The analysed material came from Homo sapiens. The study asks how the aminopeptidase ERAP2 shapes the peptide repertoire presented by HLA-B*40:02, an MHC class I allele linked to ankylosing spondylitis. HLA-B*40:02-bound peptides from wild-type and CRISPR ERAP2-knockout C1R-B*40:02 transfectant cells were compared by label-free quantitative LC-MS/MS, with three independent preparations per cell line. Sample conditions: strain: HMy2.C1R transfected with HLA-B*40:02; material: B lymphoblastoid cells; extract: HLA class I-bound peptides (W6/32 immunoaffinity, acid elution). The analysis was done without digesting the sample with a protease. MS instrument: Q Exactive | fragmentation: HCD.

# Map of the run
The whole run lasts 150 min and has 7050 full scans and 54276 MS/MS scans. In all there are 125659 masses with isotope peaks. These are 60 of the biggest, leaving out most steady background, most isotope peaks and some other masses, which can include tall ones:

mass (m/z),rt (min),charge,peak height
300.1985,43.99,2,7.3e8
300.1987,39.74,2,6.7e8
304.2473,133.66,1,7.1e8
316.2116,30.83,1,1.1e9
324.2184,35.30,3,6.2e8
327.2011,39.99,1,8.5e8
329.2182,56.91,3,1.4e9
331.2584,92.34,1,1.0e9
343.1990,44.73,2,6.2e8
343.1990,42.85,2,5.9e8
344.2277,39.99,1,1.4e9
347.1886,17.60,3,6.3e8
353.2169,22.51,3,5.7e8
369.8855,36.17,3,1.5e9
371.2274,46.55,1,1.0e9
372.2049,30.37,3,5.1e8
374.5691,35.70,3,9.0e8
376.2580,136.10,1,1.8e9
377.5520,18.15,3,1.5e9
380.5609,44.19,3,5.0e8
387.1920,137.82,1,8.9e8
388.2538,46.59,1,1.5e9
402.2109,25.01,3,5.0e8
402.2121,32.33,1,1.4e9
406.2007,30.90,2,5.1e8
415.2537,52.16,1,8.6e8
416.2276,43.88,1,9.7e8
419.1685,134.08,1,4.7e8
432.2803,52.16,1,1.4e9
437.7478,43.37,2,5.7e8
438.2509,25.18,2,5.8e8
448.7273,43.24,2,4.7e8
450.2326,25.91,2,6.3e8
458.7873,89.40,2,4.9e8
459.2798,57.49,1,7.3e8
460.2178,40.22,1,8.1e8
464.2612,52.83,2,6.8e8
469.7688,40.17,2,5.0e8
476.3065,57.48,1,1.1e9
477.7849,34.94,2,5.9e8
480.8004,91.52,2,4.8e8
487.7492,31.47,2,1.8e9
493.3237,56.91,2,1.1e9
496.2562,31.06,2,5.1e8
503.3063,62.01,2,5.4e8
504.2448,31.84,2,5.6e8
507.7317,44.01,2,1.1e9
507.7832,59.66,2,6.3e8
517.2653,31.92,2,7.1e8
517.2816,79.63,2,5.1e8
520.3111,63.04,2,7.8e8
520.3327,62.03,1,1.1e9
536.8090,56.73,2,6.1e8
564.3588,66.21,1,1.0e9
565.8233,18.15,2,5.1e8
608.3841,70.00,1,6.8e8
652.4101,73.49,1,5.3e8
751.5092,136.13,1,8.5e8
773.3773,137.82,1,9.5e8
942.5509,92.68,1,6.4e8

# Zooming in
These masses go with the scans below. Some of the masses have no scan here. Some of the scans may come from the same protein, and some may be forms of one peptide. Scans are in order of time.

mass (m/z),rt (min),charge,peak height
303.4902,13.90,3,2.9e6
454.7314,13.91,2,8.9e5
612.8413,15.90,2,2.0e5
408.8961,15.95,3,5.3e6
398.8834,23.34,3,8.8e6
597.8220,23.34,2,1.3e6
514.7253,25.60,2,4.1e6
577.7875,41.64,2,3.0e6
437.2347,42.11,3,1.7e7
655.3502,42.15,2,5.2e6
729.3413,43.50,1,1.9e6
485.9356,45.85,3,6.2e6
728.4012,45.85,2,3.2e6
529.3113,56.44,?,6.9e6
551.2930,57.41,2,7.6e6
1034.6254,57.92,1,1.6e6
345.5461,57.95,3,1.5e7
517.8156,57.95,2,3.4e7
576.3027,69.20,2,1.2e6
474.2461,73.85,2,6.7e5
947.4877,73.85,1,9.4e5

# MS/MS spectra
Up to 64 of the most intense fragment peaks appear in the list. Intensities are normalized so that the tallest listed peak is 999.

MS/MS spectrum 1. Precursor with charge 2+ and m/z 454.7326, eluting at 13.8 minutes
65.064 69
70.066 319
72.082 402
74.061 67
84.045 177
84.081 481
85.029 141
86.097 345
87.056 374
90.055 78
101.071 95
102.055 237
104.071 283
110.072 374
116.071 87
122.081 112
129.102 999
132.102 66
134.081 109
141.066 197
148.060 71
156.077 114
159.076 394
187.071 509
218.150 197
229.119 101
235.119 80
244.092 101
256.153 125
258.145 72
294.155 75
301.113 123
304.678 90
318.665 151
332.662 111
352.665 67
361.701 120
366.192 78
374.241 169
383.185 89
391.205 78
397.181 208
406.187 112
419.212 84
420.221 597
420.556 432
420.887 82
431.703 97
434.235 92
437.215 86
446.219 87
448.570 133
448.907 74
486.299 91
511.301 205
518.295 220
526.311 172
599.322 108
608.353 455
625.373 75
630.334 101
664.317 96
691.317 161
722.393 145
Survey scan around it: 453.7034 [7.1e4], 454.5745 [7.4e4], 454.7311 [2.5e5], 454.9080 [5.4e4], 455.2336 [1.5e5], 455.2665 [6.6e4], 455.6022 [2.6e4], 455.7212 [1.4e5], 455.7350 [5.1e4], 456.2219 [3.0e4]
ID: GENPHGVKA, confident
Peak labels:
65.064 69 ?
70.066 319 immonium P
72.082 402 immonium V
74.061 67 ?
84.045 177 immonium E-H2O
84.081 481 immonium K-NH3
85.029 141 ?
86.097 345 ?
87.056 374 immonium N
90.055 78 y1
101.071 95 ?
102.055 237 immonium E
104.071 283 ?
110.072 374 immonium H
116.071 87 ?
122.081 112 ?
129.102 999 ?
132.102 66 ?
134.081 109 ?
141.066 197 ?
148.060 71 ?
156.077 114 ?
159.076 394 a2
187.071 509 b2
218.150 197 y2
229.119 101 ?
235.119 80 ?
244.092 101 ?
256.153 125 y5^2+
258.145 72 ?
294.155 75 int HGV
301.113 123 b3
304.678 90 y6^2+
318.665 151 ?
332.662 111 ?
352.665 67 ?
361.701 120 y7^2+
366.192 78 ?
374.241 169 y4
383.185 89 ?
391.205 78 ?
397.181 208 ?
406.187 112 ?
419.212 84 ?
420.221 597 ?
420.556 432 ?
420.887 82 ?
431.703 97 ?
434.235 92 ?
437.215 86 ?
446.219 87 precursor-NH3^2+
448.570 133 ?
448.907 74 ?
486.299 91 ?
511.301 205 y5
518.295 220 ?
526.311 172 ?
599.322 108 ?
608.353 455 y6
625.373 75 ?
630.334 101 ?
664.317 96 ?
691.317 161 b7
722.393 145 y7

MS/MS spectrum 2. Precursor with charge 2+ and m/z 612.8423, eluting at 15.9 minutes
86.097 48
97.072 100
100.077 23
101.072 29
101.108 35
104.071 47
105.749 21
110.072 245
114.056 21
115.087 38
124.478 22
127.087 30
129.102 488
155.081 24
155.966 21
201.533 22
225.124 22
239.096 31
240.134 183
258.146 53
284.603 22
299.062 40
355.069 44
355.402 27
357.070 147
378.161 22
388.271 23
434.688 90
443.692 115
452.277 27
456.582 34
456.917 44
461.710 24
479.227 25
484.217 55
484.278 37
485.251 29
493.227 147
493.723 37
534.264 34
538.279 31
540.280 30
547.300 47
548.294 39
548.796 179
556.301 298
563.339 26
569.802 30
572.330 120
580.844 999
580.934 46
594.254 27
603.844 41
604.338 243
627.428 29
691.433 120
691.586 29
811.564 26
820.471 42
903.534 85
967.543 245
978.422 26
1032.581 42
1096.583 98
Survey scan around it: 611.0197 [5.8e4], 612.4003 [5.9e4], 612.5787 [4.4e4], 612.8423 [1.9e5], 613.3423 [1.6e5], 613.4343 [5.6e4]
ID: KEFEKRKM[Oxidation]L, confident
Peak labels:
86.097 48 immonium L/I
97.072 100 ?
100.077 23 ?
101.072 29 ?
101.108 35 a1
104.071 47 ?
105.749 21 ?
110.072 245 ?
114.056 21 ?
115.087 38 ?
124.478 22 ?
127.087 30 ?
129.102 488 ?
155.081 24 ?
155.966 21 ?
201.533 22 ?
225.124 22 ?
239.096 31 ?
240.134 183 b2-H2O
258.146 53 b2
284.603 22 ?
299.062 40 ?
355.069 44 ?
355.402 27 ?
357.070 147 ?
378.161 22 ?
388.271 23 ?
434.688 90 ?
443.692 115 ?
452.277 27 y7-CH4SO^2+
456.582 34 ?
456.917 44 ?
461.710 24 ?
479.227 25 ?
484.217 55 ?
484.278 37 y7^2+
485.251 29 ?
493.227 147 ?
493.723 37 ?
534.264 34 b4
538.279 31 b8-H2O^2+
540.280 30 y8-NH3^2+
547.300 47 b8^2+
548.294 39 ?
548.796 179 y8^2+
556.301 298 ?
563.339 26 y4
569.802 30 ?
572.330 120 ?
580.844 999 precursor-CH4SO^2+
580.934 46 ?
594.254 27 ?
603.844 41 precursor-H2O^2+
604.338 243 precursor-NH3^2+
627.428 29 ?
691.433 120 y5
691.586 29 ?
811.564 26 ?
820.471 42 y6
903.534 85 ?
967.543 245 y7
978.422 26 ?
1032.581 42 ?
1096.583 98 y8

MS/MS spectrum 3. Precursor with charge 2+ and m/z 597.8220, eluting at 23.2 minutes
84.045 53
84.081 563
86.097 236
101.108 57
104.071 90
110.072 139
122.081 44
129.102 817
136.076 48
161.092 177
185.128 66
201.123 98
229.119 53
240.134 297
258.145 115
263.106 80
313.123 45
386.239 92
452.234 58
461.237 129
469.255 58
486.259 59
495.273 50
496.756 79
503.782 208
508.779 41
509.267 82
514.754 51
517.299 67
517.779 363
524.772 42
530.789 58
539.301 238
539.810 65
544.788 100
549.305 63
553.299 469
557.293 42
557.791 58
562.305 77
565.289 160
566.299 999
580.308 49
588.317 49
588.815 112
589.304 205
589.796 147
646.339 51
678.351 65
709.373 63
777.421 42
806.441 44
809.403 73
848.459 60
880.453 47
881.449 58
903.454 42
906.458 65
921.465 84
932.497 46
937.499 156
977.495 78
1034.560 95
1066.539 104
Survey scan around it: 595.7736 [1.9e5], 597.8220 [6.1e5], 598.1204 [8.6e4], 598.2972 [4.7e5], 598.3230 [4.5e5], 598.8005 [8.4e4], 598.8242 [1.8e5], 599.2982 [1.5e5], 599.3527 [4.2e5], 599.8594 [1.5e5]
ID: KEKYEKDIAA, confident
Peak labels:
84.045 53 immonium E-H2O
84.081 563 immonium K-NH3
86.097 236 immonium L/I
101.108 57 a1
104.071 90 ?
110.072 139 ?
122.081 44 ?
129.102 817 ?
136.076 48 immonium Y
161.092 177 y2
185.128 66 int IA
201.123 98 int DI-CO
229.119 53 int DI
240.134 297 b2-H2O
258.145 115 b2
263.106 80 ?
313.123 45 ?
386.239 92 b3
452.234 58 b7-H2O^2+
461.237 129 b7^2+
469.255 58 y8^2+
486.259 59 int EKDI
495.273 50 ?
496.756 79 ?
503.782 208 ?
508.779 41 b8-H2O^2+
509.267 82 b8-NH3^2+
514.754 51 ?
517.299 67 y5
517.779 363 b8^2+
524.772 42 y9-H2O^2+
530.789 58 ?
539.301 238 ?
539.810 65 ?
544.788 100 b9-NH3^2+
549.305 63 b4
553.299 469 b9^2+
557.293 42 ?
557.791 58 ?
562.305 77 ?
565.289 160 ?
566.299 999 ?
580.308 49 ?
588.317 49 ?
588.815 112 precursor-H2O^2+
589.304 205 precursor-NH3^2+
589.796 147 ?
646.339 51 y6
678.351 65 b5
709.373 63 ?
777.421 42 ?
806.441 44 b6
809.403 73 y7
848.459 60 ?
880.453 47 ?
881.449 58 ?
903.454 42 b7-H2O
906.458 65 ?
921.465 84 b7
932.497 46 ?
937.499 156 y8
977.495 78 ?
1034.560 95 b8
1066.539 104 y9

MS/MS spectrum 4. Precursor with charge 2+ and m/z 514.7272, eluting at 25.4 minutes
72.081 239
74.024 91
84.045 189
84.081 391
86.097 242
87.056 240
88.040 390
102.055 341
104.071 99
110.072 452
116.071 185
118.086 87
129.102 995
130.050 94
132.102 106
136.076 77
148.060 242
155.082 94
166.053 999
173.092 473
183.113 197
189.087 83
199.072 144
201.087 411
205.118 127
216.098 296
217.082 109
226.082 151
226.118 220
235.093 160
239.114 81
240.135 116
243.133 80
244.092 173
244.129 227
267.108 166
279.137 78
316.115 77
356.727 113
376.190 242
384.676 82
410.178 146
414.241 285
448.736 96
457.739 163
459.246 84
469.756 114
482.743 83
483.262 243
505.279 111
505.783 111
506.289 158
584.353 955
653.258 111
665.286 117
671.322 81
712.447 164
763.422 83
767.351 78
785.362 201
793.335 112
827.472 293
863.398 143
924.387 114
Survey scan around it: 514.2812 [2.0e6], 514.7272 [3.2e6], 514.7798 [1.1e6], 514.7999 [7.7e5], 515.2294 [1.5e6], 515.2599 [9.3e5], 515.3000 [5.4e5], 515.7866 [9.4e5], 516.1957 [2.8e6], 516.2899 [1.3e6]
ID: NENGHTPLM[Oxidation], confident
Peak labels:
72.081 239 ?
74.024 91 ?
84.045 189 immonium E-H2O
84.081 391 ?
86.097 242 immonium L/I
87.056 240 a1
88.040 390 ?
102.055 341 immonium E
104.071 99 ?
110.072 452 immonium H
116.071 185 ?
118.086 87 ?
129.102 995 ?
130.050 94 ?
132.102 106 ?
136.076 77 ?
148.060 242 ?
155.082 94 ?
166.053 999 y1
173.092 473 ?
183.113 197 ?
189.087 83 ?
199.072 144 ?
201.087 411 ?
205.118 127 ?
216.098 296 a2
217.082 109 ?
226.082 151 b2-H2O
226.118 220 ?
235.093 160 ?
239.114 81 ?
240.135 116 ?
243.133 80 ?
244.092 173 b2
244.129 227 ?
267.108 166 ?
279.137 78 y2
316.115 77 ?
356.727 113 ?
376.190 242 y3
384.676 82 y7-NH3^2+
410.178 146 int NGHT
414.241 285 ?
448.736 96 ?
457.739 163 ?
459.246 84 ?
469.756 114 ?
482.743 83 ?
483.262 243 ?
505.279 111 ?
505.783 111 ?
506.289 158 ?
584.353 955 ?
653.258 111 b6
665.286 117 ?
671.322 81 y6
712.447 164 ?
763.422 83 ?
767.351 78 y7-H2O
785.362 201 y7
793.335 112 ?
827.472 293 ?
863.398 143 b8
924.387 114 ?
Likely interfering peptide: AEDKPRAQL (2+), giving 132.102 (y1) | 201.087 (b2) | 316.115 (b3) | 584.353 (y5) | 712.447 (y6) | 827.472 (y7)

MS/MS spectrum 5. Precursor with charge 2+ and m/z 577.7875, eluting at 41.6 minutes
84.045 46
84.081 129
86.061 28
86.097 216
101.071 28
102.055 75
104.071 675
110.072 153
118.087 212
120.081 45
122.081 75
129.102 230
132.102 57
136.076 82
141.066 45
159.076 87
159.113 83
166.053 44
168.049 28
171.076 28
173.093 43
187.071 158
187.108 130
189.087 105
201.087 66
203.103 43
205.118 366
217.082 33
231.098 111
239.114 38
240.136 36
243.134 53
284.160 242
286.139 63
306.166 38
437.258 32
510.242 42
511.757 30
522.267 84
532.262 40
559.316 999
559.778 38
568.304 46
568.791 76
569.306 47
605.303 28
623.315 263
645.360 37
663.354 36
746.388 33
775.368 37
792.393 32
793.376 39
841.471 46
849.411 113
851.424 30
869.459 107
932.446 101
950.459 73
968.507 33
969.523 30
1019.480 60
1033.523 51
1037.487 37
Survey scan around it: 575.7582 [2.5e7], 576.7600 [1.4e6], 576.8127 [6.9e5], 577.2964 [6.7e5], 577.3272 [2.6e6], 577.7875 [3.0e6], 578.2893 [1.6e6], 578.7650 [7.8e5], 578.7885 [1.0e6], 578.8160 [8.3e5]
ID: GEVVHTPETSV, confident
Peak labels:
84.045 46 immonium E-H2O
84.081 129 ?
86.061 28 ?
86.097 216 ?
101.071 28 ?
102.055 75 immonium E
104.071 675 ?
110.072 153 immonium H
118.087 212 y1
120.081 45 ?
122.081 75 ?
129.102 230 ?
132.102 57 ?
136.076 82 ?
141.066 45 ?
159.076 87 a2
159.113 83 ?
166.053 44 ?
168.049 28 ?
171.076 28 ?
173.093 43 ?
187.071 158 b2
187.108 130 y2-H2O
189.087 105 ?
201.087 66 ?
203.103 43 ?
205.118 366 y2
217.082 33 ?
231.098 111 ?
239.114 38 ?
240.136 36 ?
243.134 53 ?
284.160 242 ?
286.139 63 b3
306.166 38 y3
437.258 32 ?
510.242 42 b10-H2O^2+
511.757 30 ?
522.267 84 b5
532.262 40 y5
559.316 999 ?
559.778 38 ?
568.304 46 ?
568.791 76 ?
569.306 47 ?
605.303 28 b6-H2O
623.315 263 b6
645.360 37 ?
663.354 36 ?
746.388 33 ?
775.368 37 ?
792.393 32 ?
793.376 39 ?
841.471 46 ?
849.411 113 b8
851.424 30 y8-H2O
869.459 107 ?
932.446 101 b9-H2O
950.459 73 b9
968.507 33 y9
969.523 30 ?
1019.480 60 b10-H2O
1033.523 51 ?
1037.487 37 b10

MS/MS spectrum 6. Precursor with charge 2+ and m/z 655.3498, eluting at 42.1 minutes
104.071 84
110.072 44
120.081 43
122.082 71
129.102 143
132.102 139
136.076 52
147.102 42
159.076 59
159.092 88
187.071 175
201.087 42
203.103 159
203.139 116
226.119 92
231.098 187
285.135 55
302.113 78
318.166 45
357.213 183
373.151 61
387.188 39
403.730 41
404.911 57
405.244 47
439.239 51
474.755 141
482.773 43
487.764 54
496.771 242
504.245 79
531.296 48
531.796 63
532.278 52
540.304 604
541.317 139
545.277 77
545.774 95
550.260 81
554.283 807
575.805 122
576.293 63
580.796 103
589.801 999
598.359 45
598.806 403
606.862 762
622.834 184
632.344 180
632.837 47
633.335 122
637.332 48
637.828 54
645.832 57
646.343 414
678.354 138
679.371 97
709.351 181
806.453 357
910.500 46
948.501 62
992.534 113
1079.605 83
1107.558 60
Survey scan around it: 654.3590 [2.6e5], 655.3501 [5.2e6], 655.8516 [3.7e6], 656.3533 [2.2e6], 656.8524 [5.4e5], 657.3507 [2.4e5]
ID: TEYRKKWDAL, confident
Peak labels:
104.071 84 ?
110.072 44 ?
120.081 43 ?
122.082 71 ?
129.102 143 ?
132.102 139 y1
136.076 52 immonium Y
147.102 42 ?
159.076 59 int DA-CO
159.092 88 immonium W
187.071 175 int DA
201.087 42 ?
203.103 159 a2
203.139 116 y2
226.119 92 ?
231.098 187 b2
285.135 55 ?
302.113 78 int WD
318.166 45 y3
357.213 183 ?
373.151 61 int WDA
387.188 39 ?
403.730 41 b6^2+
404.911 57 ?
405.244 47 ?
439.239 51 ?
474.755 141 ?
482.773 43 ?
487.764 54 b7-H2O^2+
496.771 242 b7^2+
504.245 79 y4
531.296 48 y8-H2O^2+
531.796 63 y8-H2O^2+ 13C
532.278 52 ?
540.304 604 y8^2+
541.317 139 ?
545.277 77 b8-H2O^2+
545.774 95 b8-NH3^2+
550.260 81 b4
554.283 807 b8^2+
575.805 122 ?
576.293 63 ?
580.796 103 b9-H2O^2+
589.801 999 b9^2+
598.359 45 ?
598.806 403 ?
606.862 762 ?
622.834 184 ?
632.344 180 y5
632.837 47 ?
633.335 122 ?
637.332 48 ?
637.828 54 ?
645.832 57 ?
646.343 414 precursor-H2O^2+
678.354 138 b5
679.371 97 ?
709.351 181 ?
806.453 357 b6
910.500 46 ?
948.501 62 ?
992.534 113 b7
1079.605 83 y8
1107.558 60 b8

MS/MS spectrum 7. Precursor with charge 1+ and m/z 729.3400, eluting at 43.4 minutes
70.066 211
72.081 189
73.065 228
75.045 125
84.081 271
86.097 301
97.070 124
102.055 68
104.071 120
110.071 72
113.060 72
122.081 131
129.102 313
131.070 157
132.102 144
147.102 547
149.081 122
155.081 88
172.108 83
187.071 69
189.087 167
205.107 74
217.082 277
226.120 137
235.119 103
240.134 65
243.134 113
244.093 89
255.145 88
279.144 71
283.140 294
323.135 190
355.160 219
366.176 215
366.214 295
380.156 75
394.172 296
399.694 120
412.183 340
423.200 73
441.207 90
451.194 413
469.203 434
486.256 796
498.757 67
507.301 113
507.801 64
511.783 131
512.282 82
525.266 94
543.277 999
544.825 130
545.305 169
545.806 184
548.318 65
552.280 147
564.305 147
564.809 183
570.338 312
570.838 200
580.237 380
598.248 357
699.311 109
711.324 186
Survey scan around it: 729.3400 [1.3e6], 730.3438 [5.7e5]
ID: GEGPGAEL, confident
Peak labels:
70.066 211 immonium P
72.081 189 ?
73.065 228 ?
75.045 125 ?
84.081 271 ?
86.097 301 immonium L/I
97.070 124 ?
102.055 68 immonium E
104.071 120 ?
110.071 72 ?
113.060 72 ?
122.081 131 ?
129.102 313 ?
131.070 157 ?
132.102 144 y1
147.102 547 ?
149.081 122 ?
155.081 88 ?
172.108 83 ?
187.071 69 b2
189.087 167 ?
205.107 74 ?
217.082 277 ?
226.120 137 int PGA
235.119 103 ?
240.134 65 ?
243.134 113 y2-H2O
244.093 89 b3
255.145 88 ?
279.144 71 ?
283.140 294 int GPGA
323.135 190 b4-H2O
355.160 219 int PGAE
366.176 215 ?
366.214 295 ?
380.156 75 b5-H2O
394.172 296 ?
399.694 120 ?
412.183 340 ?
423.200 73 ?
441.207 90 a6
451.194 413 b6-H2O
469.203 434 b6
486.256 796 y5
498.757 67 ?
507.301 113 ?
507.801 64 ?
511.783 131 ?
512.282 82 ?
525.266 94 y6-H2O
543.277 999 y6
544.825 130 ?
545.305 169 ?
545.806 184 ?
548.318 65 ?
552.280 147 ?
564.305 147 ?
564.809 183 ?
570.338 312 ?
570.838 200 ?
580.237 380 b7-H2O
598.248 357 b7
699.311 109 ?
711.324 186 precursor-H2O

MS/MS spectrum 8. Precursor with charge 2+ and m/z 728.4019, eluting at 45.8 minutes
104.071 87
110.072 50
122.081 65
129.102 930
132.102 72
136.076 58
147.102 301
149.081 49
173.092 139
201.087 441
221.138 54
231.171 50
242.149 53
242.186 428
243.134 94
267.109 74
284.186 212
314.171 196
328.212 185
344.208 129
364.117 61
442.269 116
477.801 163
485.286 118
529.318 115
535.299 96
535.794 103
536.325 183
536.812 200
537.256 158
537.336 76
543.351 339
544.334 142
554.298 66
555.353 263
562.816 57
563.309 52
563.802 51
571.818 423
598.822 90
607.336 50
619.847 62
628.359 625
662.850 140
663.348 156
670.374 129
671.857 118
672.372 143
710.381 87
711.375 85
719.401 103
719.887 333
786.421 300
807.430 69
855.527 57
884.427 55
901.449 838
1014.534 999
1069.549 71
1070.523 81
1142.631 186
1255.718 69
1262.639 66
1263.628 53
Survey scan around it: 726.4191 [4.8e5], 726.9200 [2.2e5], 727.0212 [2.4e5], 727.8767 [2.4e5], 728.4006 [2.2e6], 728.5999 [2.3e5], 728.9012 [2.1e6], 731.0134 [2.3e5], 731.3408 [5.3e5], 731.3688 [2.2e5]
ID: AELKIDNQRQQL, confident
Peak labels:
104.071 87 ?
110.072 50 ?
122.081 65 ?
129.102 930 ?
132.102 72 y1
136.076 58 ?
147.102 301 ?
149.081 49 ?
173.092 139 a2
201.087 441 b2
221.138 54 ?
231.171 50 ?
242.149 53 y2-H2O
242.186 428 int LK
243.134 94 y2-NH3
267.109 74 ?
284.186 212 ?
314.171 196 b3
328.212 185 ?
344.208 129 ?
364.117 61 ?
442.269 116 b4
477.801 163 ?
485.286 118 ?
529.318 115 ?
535.299 96 ?
535.794 103 ?
536.325 183 ?
536.812 200 ?
537.256 158 ?
537.336 76 b5-H2O
543.351 339 ?
544.334 142 ?
554.298 66 ?
555.353 263 b5
562.816 57 y9-H2O^2+
563.309 52 y9-NH3^2+
563.802 51 ?
571.818 423 y9^2+
598.822 90 b10^2+
607.336 50 ?
619.847 62 y10-NH3^2+
628.359 625 y10^2+
662.850 140 b11^2+
663.348 156 b11^2+ 13C
670.374 129 b6
671.857 118 ?
672.372 143 y5
710.381 87 ?
711.375 85 ?
719.401 103 precursor-H2O^2+
719.887 333 precursor-NH3^2+
786.421 300 y6
807.430 69 ?
855.527 57 ?
884.427 55 y7-NH3
901.449 838 y7
1014.534 999 y8
1069.549 71 ?
1070.523 81 ?
1142.631 186 y9
1255.718 69 y10
1262.639 66 ?
1263.628 53 ?

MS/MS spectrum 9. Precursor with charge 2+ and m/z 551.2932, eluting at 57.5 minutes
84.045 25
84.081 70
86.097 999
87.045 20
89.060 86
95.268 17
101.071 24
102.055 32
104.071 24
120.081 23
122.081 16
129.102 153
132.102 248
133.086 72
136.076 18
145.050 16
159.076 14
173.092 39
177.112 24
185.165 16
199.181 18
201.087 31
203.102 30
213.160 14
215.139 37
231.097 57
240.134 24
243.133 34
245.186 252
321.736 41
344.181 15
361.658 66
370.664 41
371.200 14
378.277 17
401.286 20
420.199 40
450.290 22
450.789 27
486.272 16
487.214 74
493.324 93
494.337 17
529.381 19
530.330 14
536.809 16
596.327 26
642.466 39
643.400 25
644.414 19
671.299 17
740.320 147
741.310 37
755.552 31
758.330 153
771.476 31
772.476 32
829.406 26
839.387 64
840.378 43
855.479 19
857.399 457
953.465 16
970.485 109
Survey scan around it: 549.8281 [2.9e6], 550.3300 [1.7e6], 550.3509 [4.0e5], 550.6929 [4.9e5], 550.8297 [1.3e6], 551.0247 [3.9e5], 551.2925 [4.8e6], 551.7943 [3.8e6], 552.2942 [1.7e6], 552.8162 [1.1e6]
ID: KENDPSSVLL, confident
Peak labels:
84.045 25 immonium E-H2O
84.081 70 immonium K-NH3
86.097 999 immonium L/I
87.045 20 ?
89.060 86 ?
95.268 17 ?
101.071 24 ?
102.055 32 immonium E
104.071 24 ?
120.081 23 ?
122.081 16 ?
129.102 153 ?
132.102 248 y1
133.086 72 ?
136.076 18 ?
145.050 16 ?
159.076 14 ?
173.092 39 ?
177.112 24 ?
185.165 16 int VL-CO
199.181 18 ?
201.087 31 ?
203.102 30 ?
213.160 14 int VL
215.139 37 ?
231.097 57 ?
240.134 24 b2-H2O
243.133 34 ?
245.186 252 y2
321.736 41 ?
344.181 15 ?
361.658 66 ?
370.664 41 b7-H2O^2+
371.200 14 ?
378.277 17 ?
401.286 20 ?
420.199 40 b8-H2O^2+
450.290 22 ?
450.789 27 ?
486.272 16 ?
487.214 74 b4
493.324 93 ?
494.337 17 ?
529.381 19 ?
530.330 14 ?
536.809 16 ?
596.327 26 ?
642.466 39 ?
643.400 25 ?
644.414 19 ?
671.299 17 b6
740.320 147 b7-H2O
741.310 37 b7-NH3
755.552 31 ?
758.330 153 b7
771.476 31 ?
772.476 32 ?
829.406 26 a8
839.387 64 b8-H2O
840.378 43 b8-NH3
855.479 19 ?
857.399 457 b8
953.465 16 b9-NH3
970.485 109 b9

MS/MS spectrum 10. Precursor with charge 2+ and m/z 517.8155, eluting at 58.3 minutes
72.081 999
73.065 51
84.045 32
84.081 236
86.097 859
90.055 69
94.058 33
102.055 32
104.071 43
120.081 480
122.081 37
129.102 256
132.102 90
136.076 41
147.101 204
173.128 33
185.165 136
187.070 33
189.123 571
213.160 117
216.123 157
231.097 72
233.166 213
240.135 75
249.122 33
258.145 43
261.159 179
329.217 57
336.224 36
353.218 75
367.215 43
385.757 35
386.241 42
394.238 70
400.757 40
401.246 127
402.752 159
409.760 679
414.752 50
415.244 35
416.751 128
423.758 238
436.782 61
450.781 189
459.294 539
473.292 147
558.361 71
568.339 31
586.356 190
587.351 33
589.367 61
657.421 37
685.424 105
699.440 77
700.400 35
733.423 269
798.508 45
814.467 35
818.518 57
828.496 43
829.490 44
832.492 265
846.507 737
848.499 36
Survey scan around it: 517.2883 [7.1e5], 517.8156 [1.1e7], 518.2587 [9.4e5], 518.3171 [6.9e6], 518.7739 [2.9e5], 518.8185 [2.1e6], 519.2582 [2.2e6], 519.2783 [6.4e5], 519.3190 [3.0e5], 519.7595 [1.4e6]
ID: KEKSIFLVA, confident
Peak labels:
72.081 999 immonium V
73.065 51 ?
84.045 32 immonium E-H2O
84.081 236 immonium K-NH3
86.097 859 immonium L/I
90.055 69 y1
94.058 33 ?
102.055 32 immonium E
104.071 43 ?
120.081 480 immonium F
122.081 37 ?
129.102 256 ?
132.102 90 ?
136.076 41 ?
147.101 204 ?
173.128 33 ?
185.165 136 int LV-CO
187.070 33 ?
189.123 571 y2
213.160 117 int LV
216.123 157 ?
231.097 72 ?
233.166 213 int IF-CO
240.135 75 b2-H2O
249.122 33 ?
258.145 43 b2
261.159 179 int IF
329.217 57 int KSI
336.224 36 ?
353.218 75 ?
367.215 43 b6^2+
385.757 35 ?
386.241 42 b3
394.238 70 ?
400.757 40 ?
401.246 127 ?
402.752 159 ?
409.760 679 ?
414.752 50 b7-H2O^2+
415.244 35 b7-NH3^2+
416.751 128 ?
423.758 238 b7^2+
436.782 61 ?
450.781 189 ?
459.294 539 ?
473.292 147 b8^2+
558.361 71 a5
568.339 31 ?
586.356 190 b5
587.351 33 ?
589.367 61 ?
657.421 37 ?
685.424 105 ?
699.440 77 ?
700.400 35 ?
733.423 269 b6
798.508 45 ?
814.467 35 ?
818.518 57 a7
828.496 43 b7-H2O
829.490 44 b7-NH3
832.492 265 ?
846.507 737 b7
848.499 36 ?

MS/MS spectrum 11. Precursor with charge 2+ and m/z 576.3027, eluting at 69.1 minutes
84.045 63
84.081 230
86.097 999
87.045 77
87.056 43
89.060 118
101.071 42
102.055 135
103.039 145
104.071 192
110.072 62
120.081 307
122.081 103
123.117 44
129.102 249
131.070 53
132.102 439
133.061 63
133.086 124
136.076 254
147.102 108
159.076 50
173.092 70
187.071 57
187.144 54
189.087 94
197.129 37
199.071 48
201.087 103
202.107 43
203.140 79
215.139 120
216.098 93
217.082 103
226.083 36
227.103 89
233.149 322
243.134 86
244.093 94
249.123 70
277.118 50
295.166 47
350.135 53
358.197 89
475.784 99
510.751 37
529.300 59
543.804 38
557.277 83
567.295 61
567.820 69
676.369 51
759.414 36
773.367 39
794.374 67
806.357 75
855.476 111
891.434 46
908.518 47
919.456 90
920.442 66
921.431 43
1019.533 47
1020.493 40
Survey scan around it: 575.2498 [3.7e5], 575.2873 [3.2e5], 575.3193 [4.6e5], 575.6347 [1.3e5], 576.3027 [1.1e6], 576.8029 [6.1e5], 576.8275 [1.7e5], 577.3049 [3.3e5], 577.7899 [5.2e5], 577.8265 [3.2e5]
ID: NEFKESALTL, tentative
Peak labels:
84.045 63 immonium E-H2O
84.081 230 immonium K-NH3
86.097 999 immonium L/I
87.045 77 ?
87.056 43 a1
89.060 118 ?
101.071 42 ?
102.055 135 immonium E
103.039 145 ?
104.071 192 ?
110.072 62 ?
120.081 307 immonium F
122.081 103 ?
123.117 44 ?
129.102 249 ?
131.070 53 ?
132.102 439 y1
133.061 63 ?
133.086 124 ?
136.076 254 ?
147.102 108 ?
159.076 50 int SA
173.092 70 ?
187.071 57 ?
187.144 54 ?
189.087 94 int ES-CO
197.129 37 ?
199.071 48 int ES-H2O
201.087 103 ?
202.107 43 ?
203.140 79 ?
215.139 120 y2-H2O
216.098 93 a2
217.082 103 int ES
226.083 36 b2-H2O
227.103 89 ?
233.149 322 y2
243.134 86 ?
244.093 94 b2
249.123 70 int EF-CO
277.118 50 int EF
295.166 47 ?
350.135 53 ?
358.197 89 ?
475.784 99 ?
510.751 37 b9^2+
529.300 59 ?
543.804 38 ?
557.277 83 ?
567.295 61 precursor-H2O^2+
567.820 69 ?
676.369 51 ?
759.414 36 ?
773.367 39 ?
794.374 67 ?
806.357 75 b7
855.476 111 ?
891.434 46 ?
908.518 47 y8
919.456 90 b8
920.442 66 ?
921.431 43 ?
1019.533 47 y9-H2O
1020.493 40 b9

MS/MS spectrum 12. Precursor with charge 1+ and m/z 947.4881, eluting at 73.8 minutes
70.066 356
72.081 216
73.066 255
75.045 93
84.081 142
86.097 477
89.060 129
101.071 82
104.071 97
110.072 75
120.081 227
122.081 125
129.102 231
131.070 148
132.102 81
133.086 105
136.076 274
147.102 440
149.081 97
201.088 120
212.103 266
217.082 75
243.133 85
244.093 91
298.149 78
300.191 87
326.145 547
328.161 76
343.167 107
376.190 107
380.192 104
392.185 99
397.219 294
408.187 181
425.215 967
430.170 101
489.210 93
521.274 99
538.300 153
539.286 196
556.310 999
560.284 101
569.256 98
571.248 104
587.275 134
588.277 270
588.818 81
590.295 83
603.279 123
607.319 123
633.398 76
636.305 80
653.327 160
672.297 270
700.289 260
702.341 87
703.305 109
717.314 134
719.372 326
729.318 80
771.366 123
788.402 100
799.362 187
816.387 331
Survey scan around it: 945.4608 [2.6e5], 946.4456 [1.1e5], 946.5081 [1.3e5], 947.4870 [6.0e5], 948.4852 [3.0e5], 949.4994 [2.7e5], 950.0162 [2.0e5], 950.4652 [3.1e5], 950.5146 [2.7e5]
ID: LDYPNNVL, fairly confident
Peak labels:
70.066 356 immonium P
72.081 216 immonium V
73.066 255 ?
75.045 93 ?
84.081 142 ?
86.097 477 immonium L/I
89.060 129 ?
101.071 82 ?
104.071 97 ?
110.072 75 ?
120.081 227 ?
122.081 125 ?
129.102 231 ?
131.070 148 ?
132.102 81 y1
133.086 105 ?
136.076 274 immonium Y
147.102 440 ?
149.081 97 ?
201.088 120 ?
212.103 266 ?
217.082 75 ?
243.133 85 ?
244.093 91 ?
298.149 78 ?
300.191 87 ?
326.145 547 int PNN
328.161 76 int NNV
343.167 107 ?
376.190 107 ?
380.192 104 ?
392.185 99 b3
397.219 294 ?
408.187 181 ?
425.215 967 int PNNV
430.170 101 ?
489.210 93 int YPNN
521.274 99 ?
538.300 153 ?
539.286 196 y5-NH3
556.310 999 y5
560.284 101 ?
569.256 98 ?
571.248 104 ?
587.275 134 ?
588.277 270 ?
588.818 81 ?
590.295 83 ?
603.279 123 b5
607.319 123 ?
633.398 76 ?
636.305 80 ?
653.327 160 ?
672.297 270 ?
700.289 260 b6-NH3
702.341 87 y6-NH3
703.305 109 ?
717.314 134 b6
719.372 326 y6
729.318 80 ?
771.366 123 ?
788.402 100 ?
799.362 187 b7-NH3
816.387 331 b7

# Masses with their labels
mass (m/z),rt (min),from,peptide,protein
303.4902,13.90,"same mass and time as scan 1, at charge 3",GENPHGVKA,P3H2
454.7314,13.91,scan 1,GENPHGVKA,P3H2
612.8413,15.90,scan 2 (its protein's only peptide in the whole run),KEFEKRKM[Oxidation]L,SUCLG1 (rests on one peptide)
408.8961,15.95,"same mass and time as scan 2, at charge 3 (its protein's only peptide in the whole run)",KEFEKRKM[Oxidation]L,SUCLG1 (rests on one peptide)
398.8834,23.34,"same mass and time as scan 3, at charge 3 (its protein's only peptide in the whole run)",KEKYEKDIAA,HMGB1 (or a close relative) (rests on one peptide)
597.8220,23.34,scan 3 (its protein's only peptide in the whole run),KEKYEKDIAA,HMGB1 (or a close relative) (rests on one peptide)
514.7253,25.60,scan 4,NENGHTPLM[Oxidation],ANKHD1 (or a close relative)
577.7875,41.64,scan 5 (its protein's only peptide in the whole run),GEVVHTPETSV,SLC16A3 (rests on one peptide)
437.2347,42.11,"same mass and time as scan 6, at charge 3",TEYRKKWDAL,STARD7
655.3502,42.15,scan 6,TEYRKKWDAL,STARD7
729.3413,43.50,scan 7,GEGPGAEL,P3H2
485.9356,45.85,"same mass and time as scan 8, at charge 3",AELKIDNQRQQL,TMOD3
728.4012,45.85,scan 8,AELKIDNQRQQL,TMOD3
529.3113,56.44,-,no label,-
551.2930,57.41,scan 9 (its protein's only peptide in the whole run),KENDPSSVLL,RAB34 (rests on one peptide)
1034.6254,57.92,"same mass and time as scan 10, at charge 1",KEKSIFLVA,SPCS2
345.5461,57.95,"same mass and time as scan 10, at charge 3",KEKSIFLVA,SPCS2
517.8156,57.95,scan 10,KEKSIFLVA,SPCS2
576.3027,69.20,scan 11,NEFKESALTL (uncertain),"ANKHD1 (or a close relative), if the peptide is right"
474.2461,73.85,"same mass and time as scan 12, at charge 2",LDYPNNVL,ANKHD1
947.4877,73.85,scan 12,LDYPNNVL,ANKHD1

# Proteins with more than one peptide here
- Scans 1 and 7: 2 peptides of Prolyl 3-hydroxylase 2 (P3H2, Q8IVL5). These scans cover residues 100-107 and 648-656 of its 708 residues.
- Scans 4 and 12: 2 peptides of Ankyrin repeat and KH domain-containing protein 1 (ANKHD1, Q8IWZ3). These scans cover residues 335-343 and 688-695 of its 2542 residues. 1 of the peptides could also come from a close relative. Scan 11 may belong here too.